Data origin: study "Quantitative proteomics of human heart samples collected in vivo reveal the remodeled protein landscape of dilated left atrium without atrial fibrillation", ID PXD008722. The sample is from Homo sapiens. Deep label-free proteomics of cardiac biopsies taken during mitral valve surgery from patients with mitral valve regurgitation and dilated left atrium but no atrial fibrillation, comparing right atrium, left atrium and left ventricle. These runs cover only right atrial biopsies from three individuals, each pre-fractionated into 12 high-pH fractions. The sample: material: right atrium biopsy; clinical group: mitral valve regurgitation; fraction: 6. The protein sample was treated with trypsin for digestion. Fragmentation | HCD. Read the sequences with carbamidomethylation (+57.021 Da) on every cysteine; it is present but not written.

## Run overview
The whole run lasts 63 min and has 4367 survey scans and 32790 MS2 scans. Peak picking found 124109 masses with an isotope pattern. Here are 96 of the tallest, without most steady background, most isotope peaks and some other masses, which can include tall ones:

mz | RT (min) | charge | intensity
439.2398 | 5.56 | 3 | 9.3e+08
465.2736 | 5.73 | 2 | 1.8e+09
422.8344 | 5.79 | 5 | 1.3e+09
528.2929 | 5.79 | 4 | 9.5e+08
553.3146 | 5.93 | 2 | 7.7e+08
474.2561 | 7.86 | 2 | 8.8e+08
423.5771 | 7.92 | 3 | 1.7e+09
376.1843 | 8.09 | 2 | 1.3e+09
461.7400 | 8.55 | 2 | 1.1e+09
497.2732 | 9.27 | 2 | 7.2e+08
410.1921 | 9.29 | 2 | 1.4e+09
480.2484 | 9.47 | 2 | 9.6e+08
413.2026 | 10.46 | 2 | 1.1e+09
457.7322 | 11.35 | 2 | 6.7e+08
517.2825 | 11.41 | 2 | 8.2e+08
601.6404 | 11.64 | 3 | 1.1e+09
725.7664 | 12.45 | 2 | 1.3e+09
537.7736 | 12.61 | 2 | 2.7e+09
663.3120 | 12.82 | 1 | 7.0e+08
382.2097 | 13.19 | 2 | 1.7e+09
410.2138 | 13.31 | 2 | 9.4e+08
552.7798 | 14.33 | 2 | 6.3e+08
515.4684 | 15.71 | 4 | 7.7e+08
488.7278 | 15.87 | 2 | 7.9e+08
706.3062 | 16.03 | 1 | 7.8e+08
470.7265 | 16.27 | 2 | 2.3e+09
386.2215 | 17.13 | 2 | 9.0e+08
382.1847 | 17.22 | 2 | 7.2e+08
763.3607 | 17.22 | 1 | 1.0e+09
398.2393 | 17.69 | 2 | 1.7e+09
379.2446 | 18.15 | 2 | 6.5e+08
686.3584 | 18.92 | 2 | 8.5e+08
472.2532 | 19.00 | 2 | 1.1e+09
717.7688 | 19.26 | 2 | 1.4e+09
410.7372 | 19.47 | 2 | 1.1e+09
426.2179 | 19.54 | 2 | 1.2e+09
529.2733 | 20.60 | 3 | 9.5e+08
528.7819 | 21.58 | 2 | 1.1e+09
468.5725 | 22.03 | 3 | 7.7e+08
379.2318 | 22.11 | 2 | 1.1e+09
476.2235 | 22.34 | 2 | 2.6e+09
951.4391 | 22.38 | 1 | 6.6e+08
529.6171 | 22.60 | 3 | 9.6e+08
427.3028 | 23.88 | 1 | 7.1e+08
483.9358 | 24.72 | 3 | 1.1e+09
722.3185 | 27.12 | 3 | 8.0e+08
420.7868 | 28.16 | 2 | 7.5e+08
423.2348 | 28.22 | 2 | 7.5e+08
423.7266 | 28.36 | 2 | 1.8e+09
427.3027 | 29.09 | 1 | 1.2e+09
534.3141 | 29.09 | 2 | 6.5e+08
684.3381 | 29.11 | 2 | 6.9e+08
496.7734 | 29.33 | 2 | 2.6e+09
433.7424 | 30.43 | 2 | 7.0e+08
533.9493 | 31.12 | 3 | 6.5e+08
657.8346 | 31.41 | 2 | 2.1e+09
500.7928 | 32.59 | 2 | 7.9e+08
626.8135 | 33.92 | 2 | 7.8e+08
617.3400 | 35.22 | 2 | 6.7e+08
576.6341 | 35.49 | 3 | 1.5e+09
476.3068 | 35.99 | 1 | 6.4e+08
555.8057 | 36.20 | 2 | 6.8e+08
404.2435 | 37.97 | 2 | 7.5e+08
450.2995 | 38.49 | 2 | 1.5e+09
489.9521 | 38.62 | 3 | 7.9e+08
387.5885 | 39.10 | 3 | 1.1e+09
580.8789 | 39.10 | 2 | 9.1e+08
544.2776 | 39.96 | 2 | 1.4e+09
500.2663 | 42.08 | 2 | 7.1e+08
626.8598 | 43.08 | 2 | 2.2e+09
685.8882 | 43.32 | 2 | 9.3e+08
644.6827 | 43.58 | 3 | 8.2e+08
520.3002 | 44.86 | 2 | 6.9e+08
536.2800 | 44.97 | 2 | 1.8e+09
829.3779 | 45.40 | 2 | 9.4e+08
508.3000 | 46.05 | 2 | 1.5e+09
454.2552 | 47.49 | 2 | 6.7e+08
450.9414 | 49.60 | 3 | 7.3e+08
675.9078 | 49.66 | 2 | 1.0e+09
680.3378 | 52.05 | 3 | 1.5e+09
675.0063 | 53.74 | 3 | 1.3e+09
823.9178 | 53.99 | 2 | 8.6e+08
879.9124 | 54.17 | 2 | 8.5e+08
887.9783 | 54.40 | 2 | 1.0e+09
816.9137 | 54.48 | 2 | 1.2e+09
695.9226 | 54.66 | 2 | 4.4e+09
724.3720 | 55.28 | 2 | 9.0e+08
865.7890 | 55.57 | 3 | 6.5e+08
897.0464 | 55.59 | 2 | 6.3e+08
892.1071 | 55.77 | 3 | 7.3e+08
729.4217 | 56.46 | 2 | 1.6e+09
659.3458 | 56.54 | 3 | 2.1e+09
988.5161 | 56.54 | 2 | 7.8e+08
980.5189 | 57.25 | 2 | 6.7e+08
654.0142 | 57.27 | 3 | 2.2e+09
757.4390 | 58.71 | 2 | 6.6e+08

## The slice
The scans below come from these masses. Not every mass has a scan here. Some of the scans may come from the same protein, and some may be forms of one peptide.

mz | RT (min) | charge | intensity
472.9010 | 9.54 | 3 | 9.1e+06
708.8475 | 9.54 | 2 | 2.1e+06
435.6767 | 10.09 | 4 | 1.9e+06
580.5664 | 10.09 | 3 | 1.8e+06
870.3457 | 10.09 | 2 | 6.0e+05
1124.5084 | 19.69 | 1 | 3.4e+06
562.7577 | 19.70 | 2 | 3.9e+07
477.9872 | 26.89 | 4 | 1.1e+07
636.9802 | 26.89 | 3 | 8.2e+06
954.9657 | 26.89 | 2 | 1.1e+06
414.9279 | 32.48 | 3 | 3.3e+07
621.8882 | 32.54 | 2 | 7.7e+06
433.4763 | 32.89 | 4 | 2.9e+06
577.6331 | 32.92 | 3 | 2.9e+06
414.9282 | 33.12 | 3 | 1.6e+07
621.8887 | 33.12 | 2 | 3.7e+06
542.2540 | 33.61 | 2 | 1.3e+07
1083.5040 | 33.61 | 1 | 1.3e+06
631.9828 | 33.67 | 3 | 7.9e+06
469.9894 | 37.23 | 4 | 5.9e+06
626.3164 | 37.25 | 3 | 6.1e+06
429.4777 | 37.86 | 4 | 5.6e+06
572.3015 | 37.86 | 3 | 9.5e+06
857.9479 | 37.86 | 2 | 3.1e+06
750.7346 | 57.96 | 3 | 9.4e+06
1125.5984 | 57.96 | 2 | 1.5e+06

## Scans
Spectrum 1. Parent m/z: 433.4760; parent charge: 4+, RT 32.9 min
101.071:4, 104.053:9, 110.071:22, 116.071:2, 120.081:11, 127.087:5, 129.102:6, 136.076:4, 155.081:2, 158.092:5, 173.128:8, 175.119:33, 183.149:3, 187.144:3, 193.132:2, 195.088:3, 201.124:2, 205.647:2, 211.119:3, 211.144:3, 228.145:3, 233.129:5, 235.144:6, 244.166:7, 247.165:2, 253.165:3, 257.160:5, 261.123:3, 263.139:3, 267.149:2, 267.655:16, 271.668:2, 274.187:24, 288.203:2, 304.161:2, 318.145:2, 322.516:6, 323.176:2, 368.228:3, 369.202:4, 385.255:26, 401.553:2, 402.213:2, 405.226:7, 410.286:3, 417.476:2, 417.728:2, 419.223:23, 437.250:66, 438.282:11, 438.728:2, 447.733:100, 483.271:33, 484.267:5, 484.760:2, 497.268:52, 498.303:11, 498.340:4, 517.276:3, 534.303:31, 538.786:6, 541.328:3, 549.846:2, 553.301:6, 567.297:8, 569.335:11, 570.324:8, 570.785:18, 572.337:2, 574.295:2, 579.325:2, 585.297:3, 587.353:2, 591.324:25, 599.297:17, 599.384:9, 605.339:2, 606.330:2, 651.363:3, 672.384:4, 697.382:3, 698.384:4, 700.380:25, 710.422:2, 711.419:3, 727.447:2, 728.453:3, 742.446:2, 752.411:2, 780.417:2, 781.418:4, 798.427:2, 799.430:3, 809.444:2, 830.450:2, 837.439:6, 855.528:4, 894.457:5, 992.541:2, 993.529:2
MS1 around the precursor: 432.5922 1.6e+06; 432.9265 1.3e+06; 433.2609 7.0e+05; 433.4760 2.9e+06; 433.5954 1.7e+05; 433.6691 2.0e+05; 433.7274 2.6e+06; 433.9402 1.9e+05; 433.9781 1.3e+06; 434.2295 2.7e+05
Proposed sequence: IRIDAMHGVM[Oxidation]GPYVR
Est. probability: 0.99
Close rivals: none
Source protein: Phosphoglucomutase-like protein 5 (PGM5, Q15124)
Fragment annotation:
y1	175.119
y2	274.187
y3	437.250
y4	534.303
y4++	267.655
y5	591.324
b4	498.303
b5	569.335
b6	700.380
b7	837.439
b7++	419.223
b8	894.457
b8++	447.733
b9	993.529
b9++	497.268
b10++	570.785
b11++	599.297
y1-NH3	158.092
y2-NH3	257.160
y4-NH3	517.276
y5-NH3	574.295
y8-CH4SO	830.450
b2-NH3	253.165
b2-NH3++	127.087
b8-H2O++	438.728
a6	672.384
a7	809.444
p-CH4SO++++	417.476
internal GP	155.081
internal HG	195.088
internal PY-CO	233.129
internal YV-CO	235.144
internal PY	261.123
internal YV	263.139
internal GPY	318.145
immonium M	104.053
immonium H	110.071
immonium Y	136.076
p-CH4SO++++ 13C	417.728
Probably co-isolated: ARPLMQTLPLR, 3+, precursor 432.59. Ions: b2 228.145, y2 288.203, y3 385.255, b4 438.282, y4 498.340, y5 599.384, b6 697.382, y6 727.447, b7 798.427

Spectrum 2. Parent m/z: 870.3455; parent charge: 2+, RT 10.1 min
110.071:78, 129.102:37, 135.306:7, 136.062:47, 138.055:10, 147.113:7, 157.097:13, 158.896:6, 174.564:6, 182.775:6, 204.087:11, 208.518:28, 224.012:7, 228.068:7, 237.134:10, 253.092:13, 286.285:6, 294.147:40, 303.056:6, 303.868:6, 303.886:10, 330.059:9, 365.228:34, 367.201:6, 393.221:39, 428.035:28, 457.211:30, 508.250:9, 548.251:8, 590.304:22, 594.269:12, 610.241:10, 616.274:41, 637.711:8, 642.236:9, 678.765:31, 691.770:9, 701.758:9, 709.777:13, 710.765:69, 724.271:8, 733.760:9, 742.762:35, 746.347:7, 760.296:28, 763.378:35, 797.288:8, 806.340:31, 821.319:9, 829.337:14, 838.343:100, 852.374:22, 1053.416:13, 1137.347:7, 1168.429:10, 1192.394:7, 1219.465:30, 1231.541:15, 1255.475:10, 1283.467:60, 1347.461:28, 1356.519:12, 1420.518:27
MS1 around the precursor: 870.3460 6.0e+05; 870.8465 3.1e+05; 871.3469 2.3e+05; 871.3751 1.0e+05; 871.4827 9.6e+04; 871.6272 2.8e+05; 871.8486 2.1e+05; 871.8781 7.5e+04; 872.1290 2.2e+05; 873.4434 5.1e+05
Proposed sequence: GVVHDDM[Oxidation]ECSHYM[Oxidation]K
Est. probability: 0.99
Close rivals: none
Source protein: Methionine aminopeptidase 2 (METAP2, P50579)
Fragment annotation:
y1	147.113
y2	294.147
y3	457.211
y4	594.269
y10	1347.461
y11++	742.762
b2	157.097
b4	393.221
b5	508.250
b11	1283.467
b11++	642.236
b13++	797.288
y8-CH4SO	1053.416
y9-CH4SO	1168.429
y11-CH4SO	1420.518
y11-CH4SO++	710.765
y11-H2O++	733.760
a2	129.102
a4	365.228
a11	1255.475
p-CH4SO++	838.343
immonium H	110.071

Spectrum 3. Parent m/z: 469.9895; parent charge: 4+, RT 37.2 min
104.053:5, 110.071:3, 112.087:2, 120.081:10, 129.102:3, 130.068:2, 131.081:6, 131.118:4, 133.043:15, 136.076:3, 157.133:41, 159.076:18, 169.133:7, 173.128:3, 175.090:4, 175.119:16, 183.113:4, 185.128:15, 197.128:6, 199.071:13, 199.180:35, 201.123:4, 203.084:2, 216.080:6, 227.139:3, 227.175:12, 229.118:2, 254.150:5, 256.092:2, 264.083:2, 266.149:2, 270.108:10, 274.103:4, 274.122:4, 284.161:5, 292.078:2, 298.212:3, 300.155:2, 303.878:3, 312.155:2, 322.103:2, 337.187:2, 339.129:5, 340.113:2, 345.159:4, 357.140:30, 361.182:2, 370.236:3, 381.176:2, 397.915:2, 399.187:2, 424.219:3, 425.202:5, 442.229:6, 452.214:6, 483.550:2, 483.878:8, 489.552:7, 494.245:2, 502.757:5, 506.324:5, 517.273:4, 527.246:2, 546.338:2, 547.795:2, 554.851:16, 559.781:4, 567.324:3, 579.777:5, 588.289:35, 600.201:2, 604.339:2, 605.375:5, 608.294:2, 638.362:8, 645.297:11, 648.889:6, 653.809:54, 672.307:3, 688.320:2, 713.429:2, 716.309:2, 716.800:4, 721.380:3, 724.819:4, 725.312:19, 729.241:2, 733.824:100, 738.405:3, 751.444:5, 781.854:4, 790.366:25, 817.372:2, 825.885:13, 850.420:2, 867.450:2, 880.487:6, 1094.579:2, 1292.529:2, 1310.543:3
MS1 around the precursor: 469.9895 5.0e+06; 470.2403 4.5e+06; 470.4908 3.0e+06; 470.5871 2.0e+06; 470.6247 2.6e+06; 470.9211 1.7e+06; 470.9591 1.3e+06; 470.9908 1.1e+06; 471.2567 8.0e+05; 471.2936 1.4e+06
Proposed sequence: ILALCMGNHELYMRR
Est. probability: 0.99
Close rivals: none
Source protein: Moesin (MSN, P26038) (or a close relative)
Fragment annotation:
y1	175.119
y5	738.405
y6	867.450
y7++	502.757
y8++	559.781
y9++	588.289
y10++	653.809
y11++	733.824
y11+++	489.552
y12++	790.366
y12+++	527.246
y13++	825.885
b2	227.175
b3	298.212
y4-NH3	608.294
y5-NH3	721.380
y6-NH3	850.420
y7-NH3++	494.245
y9-NH3++	579.777
y10-NH3++	645.297
y11-H2O++	724.819
y11-NH3++	725.312
y12-NH3++	781.854
y13-NH3++	817.372
a2	199.180
internal LA-CO	157.133
internal LA	185.128
internal CM-CO	264.083
internal LC	274.122
internal CM	292.078
internal ALC	345.159
immonium M	104.053
immonium H	110.071
immonium R-NH3	112.087
immonium C(cam)	133.043
immonium Y	136.076
Probably co-isolated: MALDVEIATYRK, 3+, precursor 470.59. Ions: b2 203.084, y4 567.324, y5 638.362, y6 751.444, y7 880.487, y9 1094.579

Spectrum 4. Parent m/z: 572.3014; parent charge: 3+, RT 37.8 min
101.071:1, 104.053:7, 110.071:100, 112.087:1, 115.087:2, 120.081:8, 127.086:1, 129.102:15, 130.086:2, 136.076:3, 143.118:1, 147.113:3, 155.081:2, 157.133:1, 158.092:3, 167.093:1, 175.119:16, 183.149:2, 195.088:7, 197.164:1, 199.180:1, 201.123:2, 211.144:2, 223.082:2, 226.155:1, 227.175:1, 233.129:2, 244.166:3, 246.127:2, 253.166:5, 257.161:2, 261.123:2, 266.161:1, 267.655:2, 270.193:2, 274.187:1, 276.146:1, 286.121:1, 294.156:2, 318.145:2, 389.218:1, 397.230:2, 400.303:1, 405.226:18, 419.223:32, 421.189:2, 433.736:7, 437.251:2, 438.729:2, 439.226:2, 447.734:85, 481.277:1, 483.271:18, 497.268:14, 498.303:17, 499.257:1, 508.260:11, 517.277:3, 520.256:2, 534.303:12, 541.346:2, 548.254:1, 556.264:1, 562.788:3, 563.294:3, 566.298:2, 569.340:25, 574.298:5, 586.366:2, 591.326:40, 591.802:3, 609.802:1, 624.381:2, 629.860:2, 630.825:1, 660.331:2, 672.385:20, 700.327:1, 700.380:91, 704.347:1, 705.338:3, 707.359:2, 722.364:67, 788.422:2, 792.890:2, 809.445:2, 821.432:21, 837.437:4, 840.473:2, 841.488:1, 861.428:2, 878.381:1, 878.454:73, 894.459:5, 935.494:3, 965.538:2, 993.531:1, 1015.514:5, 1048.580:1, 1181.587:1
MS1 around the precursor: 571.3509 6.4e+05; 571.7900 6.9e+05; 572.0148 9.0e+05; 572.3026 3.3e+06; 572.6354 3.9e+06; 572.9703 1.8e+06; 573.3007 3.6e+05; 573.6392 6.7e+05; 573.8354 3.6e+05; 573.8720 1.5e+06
Compared with scan 1, the neutral mass is about 15.99 Da lighter. Recurring here: that scan's b9, b9++, y1, y2, y3, y4, y4++ and y5. Moved by the same mass, divided by the ion's charge: scan 1's b10++ to 562.788.
Proposed sequence: IRIDAMHGVMGPYVR
Est. probability: 0.99
Close rivals: none
Source protein: Phosphoglucomutase-like protein 5 (PGM5, Q15124)
Fragment annotation:
y1	175.119
y2	274.187
y3	437.251
y4	534.303
y4++	267.655
y5	591.326
y6	722.364
y7	821.432
y8	878.454
y9	1015.514
y9++	508.260
b2	270.193
b4	498.303
b5	569.340
b6	700.380
b7	837.437
b7++	419.223
b8	894.459
b8++	447.734
b9	993.531
b9++	497.268
b10++	562.788
b11	1181.587
y1-NH3	158.092
y2-NH3	257.161
y4-NH3	517.277
y5-NH3	574.298
y6-NH3	705.338
y8-NH3	861.428
y14-NH3++	792.890
b2-NH3	253.166
b2-NH3++	127.086
b4-NH3	481.277
b8-H2O++	438.729
b8-NH3++	439.226
b12-H2O++	630.825
a5	541.346
a6	672.385
a7	809.445
a9	965.538
p-H2O+++	566.298
internal GP	155.081
internal HG-CO	167.093
internal HG	195.088
internal PY-CO	233.129
internal PY	261.123
internal MGP	286.121
internal HGV	294.156
internal GPY	318.145
immonium M	104.053
immonium H	110.071
immonium R-NH3	112.087
immonium Y	136.076
b10++ 13C	563.294

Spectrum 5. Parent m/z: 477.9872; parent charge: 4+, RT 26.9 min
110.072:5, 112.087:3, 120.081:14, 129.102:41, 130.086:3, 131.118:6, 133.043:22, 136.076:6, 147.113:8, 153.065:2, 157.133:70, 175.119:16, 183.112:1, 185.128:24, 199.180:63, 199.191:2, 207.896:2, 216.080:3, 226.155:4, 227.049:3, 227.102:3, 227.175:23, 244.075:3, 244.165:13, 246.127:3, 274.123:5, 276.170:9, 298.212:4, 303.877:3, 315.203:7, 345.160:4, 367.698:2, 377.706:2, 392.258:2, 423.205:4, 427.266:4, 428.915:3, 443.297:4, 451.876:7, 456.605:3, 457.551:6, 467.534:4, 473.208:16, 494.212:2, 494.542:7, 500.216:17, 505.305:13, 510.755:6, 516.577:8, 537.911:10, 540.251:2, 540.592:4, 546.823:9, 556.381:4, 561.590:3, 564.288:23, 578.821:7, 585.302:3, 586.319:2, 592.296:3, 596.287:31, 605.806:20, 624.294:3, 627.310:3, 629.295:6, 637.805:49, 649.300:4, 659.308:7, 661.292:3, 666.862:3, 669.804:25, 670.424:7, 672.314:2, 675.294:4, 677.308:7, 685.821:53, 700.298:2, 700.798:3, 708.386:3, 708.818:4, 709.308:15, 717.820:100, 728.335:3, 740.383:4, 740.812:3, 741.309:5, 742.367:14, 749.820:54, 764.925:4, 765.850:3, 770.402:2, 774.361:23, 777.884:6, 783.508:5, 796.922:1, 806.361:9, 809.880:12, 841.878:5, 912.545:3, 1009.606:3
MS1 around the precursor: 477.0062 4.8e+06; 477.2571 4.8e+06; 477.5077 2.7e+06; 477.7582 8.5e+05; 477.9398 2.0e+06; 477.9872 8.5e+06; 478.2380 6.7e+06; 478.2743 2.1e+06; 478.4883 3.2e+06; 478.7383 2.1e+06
Relative to scan 3, the neutral mass is about 31.99 Da heavier. Shared peaks include that scan's b2, b3 and y1. Shifted by that mass, divided by the ion's charge: scan 3's y10++ to 669.804, y11++ to 749.820, y11+++ to 500.216, y12++ to 806.361, y12+++ to 537.911.
Proposed sequence: ILALCM[Oxidation]GNHELYM[Oxidation]RR
Est. probability: 0.99
Close rivals: none
Source protein: Moesin (MSN, P26038) (or a close relative)
Fragment annotation:
y1	175.119
y5++	377.706
y7++	510.755
y9++	596.287
y10++	669.804
y11++	749.820
y11+++	500.216
y12++	806.361
y12+++	537.911
y13++	841.878
y13+++	561.590
b2	227.175
b3	298.212
y4-NH3	624.294
y9-CH4SO++	564.288
y10-CH4SO++	637.805
y10-NH3++	661.292
y11-CH4SO++	717.820
y11-H2O++	740.812
y11-NH3++	741.309
y12-CH4SO++	774.361
y13-CH4SO++	809.880
a2	199.180
internal ALC	345.160
immonium H	110.072
immonium R-NH3	112.087
immonium C(cam)	133.043
immonium Y	136.076
Probably co-isolated: FKM[Oxidation]PEINIKAPK, 3+, precursor 477.94. Ions: y1 147.113, y2 244.165, b2 276.170, y3 315.203, b3 423.205, y4 443.297, y5 556.381, b5 649.300, y6 670.424, y7 783.508, y8 912.545, y9 1009.606

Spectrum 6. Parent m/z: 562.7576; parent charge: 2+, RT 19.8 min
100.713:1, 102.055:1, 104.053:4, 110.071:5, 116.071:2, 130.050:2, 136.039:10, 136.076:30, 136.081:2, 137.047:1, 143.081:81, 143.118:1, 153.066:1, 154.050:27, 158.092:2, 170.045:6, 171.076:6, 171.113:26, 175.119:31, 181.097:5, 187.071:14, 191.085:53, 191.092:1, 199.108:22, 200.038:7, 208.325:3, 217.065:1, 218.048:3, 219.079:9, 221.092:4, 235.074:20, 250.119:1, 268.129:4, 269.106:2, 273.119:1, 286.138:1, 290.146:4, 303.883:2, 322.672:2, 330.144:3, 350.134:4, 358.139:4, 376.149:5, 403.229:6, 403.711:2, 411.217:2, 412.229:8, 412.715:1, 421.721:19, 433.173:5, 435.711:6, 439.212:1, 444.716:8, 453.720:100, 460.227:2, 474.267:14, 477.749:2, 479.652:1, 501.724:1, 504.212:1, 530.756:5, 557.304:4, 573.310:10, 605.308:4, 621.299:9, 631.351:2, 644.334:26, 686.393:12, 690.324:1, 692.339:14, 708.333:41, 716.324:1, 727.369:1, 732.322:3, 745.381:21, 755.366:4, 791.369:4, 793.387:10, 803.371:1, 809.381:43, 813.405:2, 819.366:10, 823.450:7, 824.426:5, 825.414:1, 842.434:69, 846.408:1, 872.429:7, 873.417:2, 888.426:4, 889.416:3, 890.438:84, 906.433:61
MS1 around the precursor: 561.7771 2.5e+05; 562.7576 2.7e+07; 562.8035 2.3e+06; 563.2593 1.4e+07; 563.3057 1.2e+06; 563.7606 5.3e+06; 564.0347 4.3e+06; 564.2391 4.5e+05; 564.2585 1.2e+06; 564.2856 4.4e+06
Proposed sequence: SMPTSM[Oxidation]ALDR
Est. probability: 0.99
Close rivals: none
Source protein: Phosphoglucomutase-like protein 5 (PGM5, Q15124)
Fragment annotation:
y1	175.119
y2	290.146
y3	403.229
y4	474.267
y5	621.299
y6	708.333
y7	809.381
y8	906.433
y8++	453.720
b2	219.079
b5	504.212
y1-NH3	158.092
y2-NH3	273.119
y5-CH4SO	557.304
y6-CH4SO	644.334
y6-H2O	690.324
y7-CH4SO	745.381
y7-H2O	791.369
y8-CH4SO	842.434
y8-H2O	888.426
y8-CH4SO++	421.721
y8-H2O++	444.716
a2	191.085
p-CH4SO++	530.756
internal PTS-H2O	268.129
internal PTS	286.138
internal PTSM[Oxidation]	433.173
immonium M	104.053

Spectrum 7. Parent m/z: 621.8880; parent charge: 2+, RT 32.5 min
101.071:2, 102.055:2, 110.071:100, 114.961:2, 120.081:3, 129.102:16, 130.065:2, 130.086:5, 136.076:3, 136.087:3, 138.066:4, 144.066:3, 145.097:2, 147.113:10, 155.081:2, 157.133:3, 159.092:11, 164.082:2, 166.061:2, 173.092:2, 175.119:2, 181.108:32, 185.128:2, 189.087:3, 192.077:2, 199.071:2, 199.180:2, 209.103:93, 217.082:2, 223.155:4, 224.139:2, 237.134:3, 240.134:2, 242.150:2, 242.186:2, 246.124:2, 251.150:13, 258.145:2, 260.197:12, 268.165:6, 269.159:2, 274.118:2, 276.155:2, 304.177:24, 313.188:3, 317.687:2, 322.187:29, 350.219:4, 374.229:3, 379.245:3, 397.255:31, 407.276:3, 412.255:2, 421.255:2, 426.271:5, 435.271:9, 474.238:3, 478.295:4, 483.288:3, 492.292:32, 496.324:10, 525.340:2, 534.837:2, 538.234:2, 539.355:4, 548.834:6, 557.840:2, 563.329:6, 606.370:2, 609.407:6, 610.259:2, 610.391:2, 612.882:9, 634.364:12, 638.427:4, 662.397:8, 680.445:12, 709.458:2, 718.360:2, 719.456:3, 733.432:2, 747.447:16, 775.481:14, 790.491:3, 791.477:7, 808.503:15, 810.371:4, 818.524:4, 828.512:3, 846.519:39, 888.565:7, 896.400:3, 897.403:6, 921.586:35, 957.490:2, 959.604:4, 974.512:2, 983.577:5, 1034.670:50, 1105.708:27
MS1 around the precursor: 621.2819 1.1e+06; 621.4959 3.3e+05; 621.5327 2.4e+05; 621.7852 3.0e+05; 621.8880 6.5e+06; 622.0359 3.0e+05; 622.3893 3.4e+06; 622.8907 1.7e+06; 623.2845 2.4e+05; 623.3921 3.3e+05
Proposed sequence: HAIIQALVHLK
Est. probability: 0.99
Close rivals: none
Source protein: Bone morphogenetic protein 10 (BMP10, O95393)
Fragment annotation:
y1	147.113
y2	260.197
y3	397.255
y4	496.324
y5	609.407
y6	680.445
y7	808.503
y8	921.586
y9	1034.670
y10	1105.708
b2	209.103
b3	322.187
b4	435.271
b5	563.329
b6	634.364
b6++	317.687
b7	747.447
b7++	374.229
b8	846.519
b9	983.577
b9++	492.292
b10++	548.834
y1-H2O	129.102
y1-NH3	130.086
y2-H2O	242.186
y3-H2O	379.245
y7-NH3	791.477
b3-H2O	304.177
b8-H2O	828.512
b9-H2O++	483.288
a2	181.108
a4	407.276
a6	606.370
a7	719.456
a8	818.524
p-H2O++	612.882
internal AI-CO	157.133
internal AI	185.128
internal HL-CO	223.155
internal VH	237.134
internal IQ	242.150
internal HL	251.150
internal IQA	313.188
internal LVH	350.219
internal QALV	412.255
internal ALVH	421.255
internal AIIQ	426.271
immonium Q	101.071
immonium H	110.071

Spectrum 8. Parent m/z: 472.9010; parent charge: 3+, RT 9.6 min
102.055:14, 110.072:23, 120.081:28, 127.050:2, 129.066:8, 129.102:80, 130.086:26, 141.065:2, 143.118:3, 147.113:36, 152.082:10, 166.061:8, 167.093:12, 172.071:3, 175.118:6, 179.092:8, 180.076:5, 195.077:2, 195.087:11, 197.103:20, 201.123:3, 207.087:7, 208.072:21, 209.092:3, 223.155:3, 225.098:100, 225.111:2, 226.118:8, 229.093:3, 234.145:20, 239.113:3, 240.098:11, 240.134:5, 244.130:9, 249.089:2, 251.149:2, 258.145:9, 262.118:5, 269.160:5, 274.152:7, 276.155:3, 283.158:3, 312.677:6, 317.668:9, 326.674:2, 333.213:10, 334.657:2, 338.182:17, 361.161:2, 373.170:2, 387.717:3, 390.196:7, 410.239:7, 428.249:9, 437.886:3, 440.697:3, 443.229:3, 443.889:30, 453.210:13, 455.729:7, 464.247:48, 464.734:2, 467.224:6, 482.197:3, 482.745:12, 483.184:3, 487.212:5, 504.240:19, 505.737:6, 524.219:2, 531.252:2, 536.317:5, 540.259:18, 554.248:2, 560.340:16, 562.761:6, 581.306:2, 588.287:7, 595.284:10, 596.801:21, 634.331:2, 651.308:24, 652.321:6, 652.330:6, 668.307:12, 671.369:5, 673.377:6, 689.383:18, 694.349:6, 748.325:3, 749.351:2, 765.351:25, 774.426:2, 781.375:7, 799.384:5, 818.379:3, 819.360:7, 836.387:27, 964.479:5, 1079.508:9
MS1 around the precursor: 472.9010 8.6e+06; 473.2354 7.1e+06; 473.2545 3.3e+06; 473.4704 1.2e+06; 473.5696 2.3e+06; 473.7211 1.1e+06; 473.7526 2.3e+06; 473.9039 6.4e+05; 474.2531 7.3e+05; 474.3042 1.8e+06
Proposed sequence: SHIDKANFNNEK
Est. probability: 0.99
Close rivals: none
Source protein: Acylphosphatase-1 (ACYP1, P07311)
Fragment annotation:
y1	147.113
y2	276.155
y3	390.196
y4	504.240
y5	651.308
y6	765.351
y7	836.387
y8	964.479
y8++	482.745
y9	1079.508
y9++	540.259
y10++	596.801
y11+++	443.889
b2	225.098
b3	338.182
b4	453.210
b5	581.306
b6++	326.674
y1-H2O	129.102
y1-NH3	130.086
y2-H2O	258.145
y3-NH3	373.170
y4-NH3	487.212
y6-NH3	748.325
y7-H2O	818.379
y7-NH3	819.360
y9-H2O++	531.252
y10-NH3++	588.287
b2-H2O	207.087
b6-H2O	634.331
b6-H2O++	317.668
b7-NH3	749.351
b9-NH3++	505.737
b10-NH3++	562.761
a2	197.103
p-NH3+++	467.224
internal HI-CO	223.155
internal NN	229.093
internal DK	244.130
internal HI	251.149
internal NF	262.118
internal IDKA	428.249
immonium E	102.055
immonium H	110.072
immonium F	120.081

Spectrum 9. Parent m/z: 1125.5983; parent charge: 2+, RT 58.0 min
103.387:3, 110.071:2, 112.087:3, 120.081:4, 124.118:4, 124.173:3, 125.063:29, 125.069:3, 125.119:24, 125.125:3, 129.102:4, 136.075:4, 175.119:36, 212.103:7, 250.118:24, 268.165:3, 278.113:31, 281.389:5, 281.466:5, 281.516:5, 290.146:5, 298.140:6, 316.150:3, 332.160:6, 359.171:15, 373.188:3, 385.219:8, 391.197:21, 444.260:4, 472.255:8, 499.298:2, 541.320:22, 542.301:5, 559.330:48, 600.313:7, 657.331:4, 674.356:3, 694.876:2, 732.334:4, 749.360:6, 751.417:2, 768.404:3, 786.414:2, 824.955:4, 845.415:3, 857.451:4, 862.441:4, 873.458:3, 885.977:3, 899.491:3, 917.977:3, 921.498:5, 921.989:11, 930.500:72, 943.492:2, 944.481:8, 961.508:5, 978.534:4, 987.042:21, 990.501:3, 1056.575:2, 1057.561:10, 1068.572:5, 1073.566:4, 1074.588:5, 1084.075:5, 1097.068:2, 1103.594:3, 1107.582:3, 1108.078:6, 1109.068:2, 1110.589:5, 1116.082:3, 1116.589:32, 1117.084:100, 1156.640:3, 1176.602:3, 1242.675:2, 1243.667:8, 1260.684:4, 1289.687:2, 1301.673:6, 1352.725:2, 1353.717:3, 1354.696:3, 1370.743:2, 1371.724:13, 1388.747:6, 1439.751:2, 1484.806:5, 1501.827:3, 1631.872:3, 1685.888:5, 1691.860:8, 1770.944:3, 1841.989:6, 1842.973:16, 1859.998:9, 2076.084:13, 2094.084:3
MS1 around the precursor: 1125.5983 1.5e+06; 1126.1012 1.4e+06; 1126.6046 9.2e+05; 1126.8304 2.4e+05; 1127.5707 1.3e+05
Proposed sequence: NYLPNFIQSVLSSIDLRDR
Est. probability: 0.99
Close rivals: none
Source protein: Phosphoglucomutase-like protein 5 (PGM5, Q15124)
Fragment annotation:
y1	175.119
y2	290.146
y4	559.330
y5	674.356
y8	961.508
y9	1074.588
y11	1260.684
y12	1388.747
y12++	694.876
y13	1501.827
y13++	751.417
y14++	824.955
y16	1859.998
y16++	930.500
y17++	987.042
y18++	1068.572
b2	278.113
b3	391.197
b6	749.360
b7	862.441
b8	990.501
b10	1176.602
b11	1289.687
b15	1691.860
b18	2076.084
y4-H2O	541.320
y4-NH3	542.301
y5-NH3	657.331
y7-NH3	857.451
y8-H2O	943.492
y8-NH3	944.481
y9-H2O	1056.575
y9-NH3	1057.561
y10-NH3	1156.640
y11-H2O	1242.675
y11-NH3	1243.667
y12-H2O	1370.743
y12-NH3	1371.724
y13-NH3	1484.806
y14-NH3	1631.872
y15-NH3++	873.458
y16-H2O	1841.989
y16-NH3	1842.973
y16-H2O++	921.498
y16-NH3++	921.989
y17-NH3++	978.534
b3-H2O	373.188
b6-NH3	732.334
b7-NH3	845.415
a2	250.118
p-H2O++	1116.589
p-NH3++	1117.084
internal PN	212.103
internal SID-H2O	298.140
internal SID	316.150
internal PNF	359.171
internal DLR	385.219
internal LPNF	472.255
internal PNFIQ	600.313
immonium R-NH3	112.087
immonium F	120.081
immonium Y	136.075

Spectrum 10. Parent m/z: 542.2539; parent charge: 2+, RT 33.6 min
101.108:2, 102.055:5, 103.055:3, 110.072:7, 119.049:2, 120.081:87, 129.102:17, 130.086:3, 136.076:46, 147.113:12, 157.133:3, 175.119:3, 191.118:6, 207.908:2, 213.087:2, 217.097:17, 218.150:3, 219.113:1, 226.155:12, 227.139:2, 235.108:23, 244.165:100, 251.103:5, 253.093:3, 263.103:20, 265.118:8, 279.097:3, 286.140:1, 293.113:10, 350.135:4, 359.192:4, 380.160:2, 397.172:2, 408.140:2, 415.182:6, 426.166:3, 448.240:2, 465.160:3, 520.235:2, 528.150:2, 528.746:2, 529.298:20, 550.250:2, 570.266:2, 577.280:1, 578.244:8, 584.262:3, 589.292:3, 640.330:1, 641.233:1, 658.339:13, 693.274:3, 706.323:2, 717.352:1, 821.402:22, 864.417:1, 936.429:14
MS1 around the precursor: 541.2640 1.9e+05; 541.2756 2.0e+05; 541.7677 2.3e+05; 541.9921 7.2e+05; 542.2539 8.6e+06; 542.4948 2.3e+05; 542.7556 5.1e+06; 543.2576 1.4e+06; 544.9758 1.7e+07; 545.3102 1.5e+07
Proposed sequence: FDYEGLDPK
Est. probability: 0.99
Close rivals: none
Source protein: Phosphoglucomutase-like protein 5 (PGM5, Q15124)
Fragment annotation:
y1	147.113
y2	244.165
y3	359.192
y5	529.298
y6	658.339
y7	821.402
y8	936.429
b2	263.103
b3	426.166
y1-H2O	129.102
y1-NH3	130.086
y2-H2O	226.155
y2-NH3	227.139
y6-H2O	640.330
a2	235.108
internal DP	213.087
internal DY-CO	251.103
internal YE-CO	265.118
internal DY	279.097
internal GLD	286.140
internal YE	293.113
internal YEG	350.135
internal DYE	408.140
internal EGLD	415.182
internal DYEG	465.160
immonium K	101.108
immonium E	102.055
immonium F	120.081
immonium Y	136.076

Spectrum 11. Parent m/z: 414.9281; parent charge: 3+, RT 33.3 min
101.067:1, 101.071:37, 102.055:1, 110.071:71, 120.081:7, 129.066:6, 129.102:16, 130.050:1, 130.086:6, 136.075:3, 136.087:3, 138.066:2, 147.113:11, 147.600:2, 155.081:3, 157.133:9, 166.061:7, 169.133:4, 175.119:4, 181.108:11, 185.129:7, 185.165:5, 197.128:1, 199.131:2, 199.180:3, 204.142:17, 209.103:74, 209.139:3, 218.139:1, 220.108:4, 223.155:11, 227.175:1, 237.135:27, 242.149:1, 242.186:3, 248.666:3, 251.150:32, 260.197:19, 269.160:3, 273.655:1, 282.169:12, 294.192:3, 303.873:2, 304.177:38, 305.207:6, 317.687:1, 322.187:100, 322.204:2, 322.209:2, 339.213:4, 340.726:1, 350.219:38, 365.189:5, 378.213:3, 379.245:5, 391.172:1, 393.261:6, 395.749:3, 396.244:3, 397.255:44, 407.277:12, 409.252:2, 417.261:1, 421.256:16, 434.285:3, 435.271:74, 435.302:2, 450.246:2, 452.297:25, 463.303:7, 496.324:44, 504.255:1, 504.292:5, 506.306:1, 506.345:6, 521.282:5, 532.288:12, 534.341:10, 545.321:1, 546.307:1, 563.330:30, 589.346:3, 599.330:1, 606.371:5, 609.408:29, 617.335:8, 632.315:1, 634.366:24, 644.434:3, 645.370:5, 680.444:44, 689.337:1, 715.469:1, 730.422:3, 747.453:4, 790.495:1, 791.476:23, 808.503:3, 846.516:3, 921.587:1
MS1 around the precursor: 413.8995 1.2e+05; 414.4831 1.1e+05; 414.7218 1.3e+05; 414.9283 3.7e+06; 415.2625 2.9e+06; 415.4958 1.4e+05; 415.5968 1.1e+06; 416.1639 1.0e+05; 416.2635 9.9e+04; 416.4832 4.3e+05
The same neutral mass as scan 7, at another charge. Recurring here: that scan's y1, y2, y3, y4, y5, y6, y7 and y8.
Proposed sequence: HAIIQALVHLK
Est. probability: 0.99
Close rivals: none
Source protein: Bone morphogenetic protein 10 (BMP10, O95393)
Fragment annotation:
y1	147.113
y2	260.197
y3	397.255
y3++	199.131
y4	496.324
y4++	248.666
y5	609.408
y5++	305.207
y6	680.444
y6++	340.726
y7	808.503
y8	921.587
b2	209.103
b3	322.187
b4	435.271
b4++	218.139
b5	563.330
b5++	282.169
b6	634.366
b6++	317.687
b7	747.453
b8	846.516
y1-H2O	129.102
y1-NH3	130.086
y2-H2O	242.186
y3-H2O	379.245
y7-NH3	791.476
y7-NH3++	396.244
b3-H2O	304.177
b4-H2O	417.261
b5-H2O	545.321
b5-NH3	546.307
b5-NH3++	273.655
b6-NH3	617.335
b7-NH3	730.422
a2	181.108
a3	294.192
a4	407.277
a6	606.371
p-NH3+++	409.252
internal AI-CO	157.133
internal AI	185.129
internal II-CO	199.180
internal VH-CO	209.139
internal HL-CO	223.155
internal II	227.175
internal VH	237.135
internal IQ	242.149
internal HL	251.150
internal LVH	350.219
internal ALVH	421.256
internal LVHL	463.303
immonium Q	101.071
immonium H	110.071

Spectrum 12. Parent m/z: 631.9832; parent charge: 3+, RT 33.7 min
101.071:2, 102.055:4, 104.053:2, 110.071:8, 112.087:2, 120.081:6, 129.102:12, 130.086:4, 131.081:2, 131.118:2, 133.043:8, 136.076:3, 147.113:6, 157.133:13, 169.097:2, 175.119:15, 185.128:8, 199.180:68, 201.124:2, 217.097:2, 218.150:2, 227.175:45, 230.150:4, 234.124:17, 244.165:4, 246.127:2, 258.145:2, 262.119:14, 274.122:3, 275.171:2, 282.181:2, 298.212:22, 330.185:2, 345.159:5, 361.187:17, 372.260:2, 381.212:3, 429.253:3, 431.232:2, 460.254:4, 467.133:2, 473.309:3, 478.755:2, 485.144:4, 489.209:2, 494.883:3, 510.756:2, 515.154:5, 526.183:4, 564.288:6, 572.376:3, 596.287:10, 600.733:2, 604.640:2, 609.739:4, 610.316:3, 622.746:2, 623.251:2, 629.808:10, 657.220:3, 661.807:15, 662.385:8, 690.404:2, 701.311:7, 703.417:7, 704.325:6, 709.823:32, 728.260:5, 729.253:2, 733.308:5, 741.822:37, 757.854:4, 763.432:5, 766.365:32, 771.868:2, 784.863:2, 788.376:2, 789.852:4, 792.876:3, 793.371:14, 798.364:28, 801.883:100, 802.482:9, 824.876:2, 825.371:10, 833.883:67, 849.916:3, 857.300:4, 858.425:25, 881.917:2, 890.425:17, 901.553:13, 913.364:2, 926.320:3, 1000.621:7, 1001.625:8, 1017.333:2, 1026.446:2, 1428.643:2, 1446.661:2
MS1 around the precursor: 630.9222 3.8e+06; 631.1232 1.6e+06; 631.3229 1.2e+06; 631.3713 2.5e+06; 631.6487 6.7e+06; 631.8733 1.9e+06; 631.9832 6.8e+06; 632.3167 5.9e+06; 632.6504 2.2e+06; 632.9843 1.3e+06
Proposed sequence: ILALCMGNHELYM[Oxidation]RR picked at isotope +1
Est. probability: 0.95
Close rivals: none
Source protein: Moesin (MSN, P26038) (or a close relative)
Fragment annotation:
y1	175.119
y7++	510.756
y9++	596.287
y10++	661.807
y11++	741.822
y12++	798.364
y13++	833.883
y14++	890.425
b2	227.175
b3	298.212
y5-CH4SO	690.404
y7-CH4SO++	478.755
y9-CH4SO++	564.288
y10-CH4SO++	629.808
y11-CH4SO++	709.823
y11-NH3++	733.308
y12-CH4SO++	766.365
y12-NH3++	789.852
y13-CH4SO++	801.883
y13-H2O++	824.876
y13-NH3++	825.371
y14-CH4SO++	858.425
y14-NH3++	881.917
a2	199.180
p-CH4SO+++	610.316
internal LA-CO	157.133
internal LA	185.128
internal LC-CO	246.127
internal LC	274.122
internal ALC	345.159
immonium E	102.055
immonium M	104.053
immonium H	110.071
immonium R-NH3	112.087
immonium C(cam)	133.043
immonium Y	136.076

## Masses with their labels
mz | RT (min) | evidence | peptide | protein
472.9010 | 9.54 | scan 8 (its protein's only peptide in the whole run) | SHIDKANFNNEK | ACYP1 (rests on one peptide)
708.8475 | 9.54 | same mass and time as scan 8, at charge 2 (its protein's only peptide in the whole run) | SHIDKANFNNEK | ACYP1 (rests on one peptide)
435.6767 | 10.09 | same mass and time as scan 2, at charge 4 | GVVHDDM[Oxidation]ECSHYM[Oxidation]K | METAP2
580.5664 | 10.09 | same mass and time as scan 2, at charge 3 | GVVHDDM[Oxidation]ECSHYM[Oxidation]K | METAP2
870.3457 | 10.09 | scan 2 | GVVHDDM[Oxidation]ECSHYM[Oxidation]K | METAP2
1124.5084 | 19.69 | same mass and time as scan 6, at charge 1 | SMPTSM[Oxidation]ALDR | PGM5
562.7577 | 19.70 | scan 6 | SMPTSM[Oxidation]ALDR | PGM5
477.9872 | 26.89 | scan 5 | ILALCM[Oxidation]GNHELYM[Oxidation]RR | MSN (or a close relative)
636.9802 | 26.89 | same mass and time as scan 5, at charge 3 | ILALCM[Oxidation]GNHELYM[Oxidation]RR | MSN (or a close relative)
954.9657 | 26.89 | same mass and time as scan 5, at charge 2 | ILALCM[Oxidation]GNHELYM[Oxidation]RR | MSN (or a close relative)
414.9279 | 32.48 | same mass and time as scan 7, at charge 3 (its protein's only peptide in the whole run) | HAIIQALVHLK | BMP10 (rests on one peptide)
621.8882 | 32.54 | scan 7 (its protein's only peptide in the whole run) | HAIIQALVHLK | BMP10 (rests on one peptide)
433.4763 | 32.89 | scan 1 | IRIDAMHGVM[Oxidation]GPYVR | PGM5
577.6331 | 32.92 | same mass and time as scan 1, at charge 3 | IRIDAMHGVM[Oxidation]GPYVR | PGM5
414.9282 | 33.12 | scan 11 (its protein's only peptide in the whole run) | HAIIQALVHLK | BMP10 (rests on one peptide)
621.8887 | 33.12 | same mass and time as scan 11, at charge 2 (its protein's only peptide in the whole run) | HAIIQALVHLK | BMP10 (rests on one peptide)
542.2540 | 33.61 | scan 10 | FDYEGLDPK | PGM5
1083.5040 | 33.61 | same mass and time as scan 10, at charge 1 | FDYEGLDPK | PGM5
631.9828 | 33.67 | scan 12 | ILALCMGNHELYM[Oxidation]RR picked at isotope +1 | MSN (or a close relative)
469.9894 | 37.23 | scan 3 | ILALCMGNHELYMRR | MSN (or a close relative)
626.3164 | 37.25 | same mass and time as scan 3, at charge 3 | ILALCMGNHELYMRR | MSN (or a close relative)
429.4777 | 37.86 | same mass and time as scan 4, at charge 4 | IRIDAMHGVMGPYVR | PGM5
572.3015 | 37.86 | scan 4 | IRIDAMHGVMGPYVR | PGM5
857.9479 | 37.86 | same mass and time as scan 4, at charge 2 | IRIDAMHGVMGPYVR | PGM5
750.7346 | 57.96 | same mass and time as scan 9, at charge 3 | NYLPNFIQSVLSSIDLRDR | PGM5
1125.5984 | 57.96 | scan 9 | NYLPNFIQSVLSSIDLRDR | PGM5

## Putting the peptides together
- Scans 1, 4, 6, 9 and 10: 4 peptides of Phosphoglucomutase-like protein 5 (PGM5, Q15124). These scans cover residues 39-57, 225-239, 339-348 and 433-441 of its 567 residues.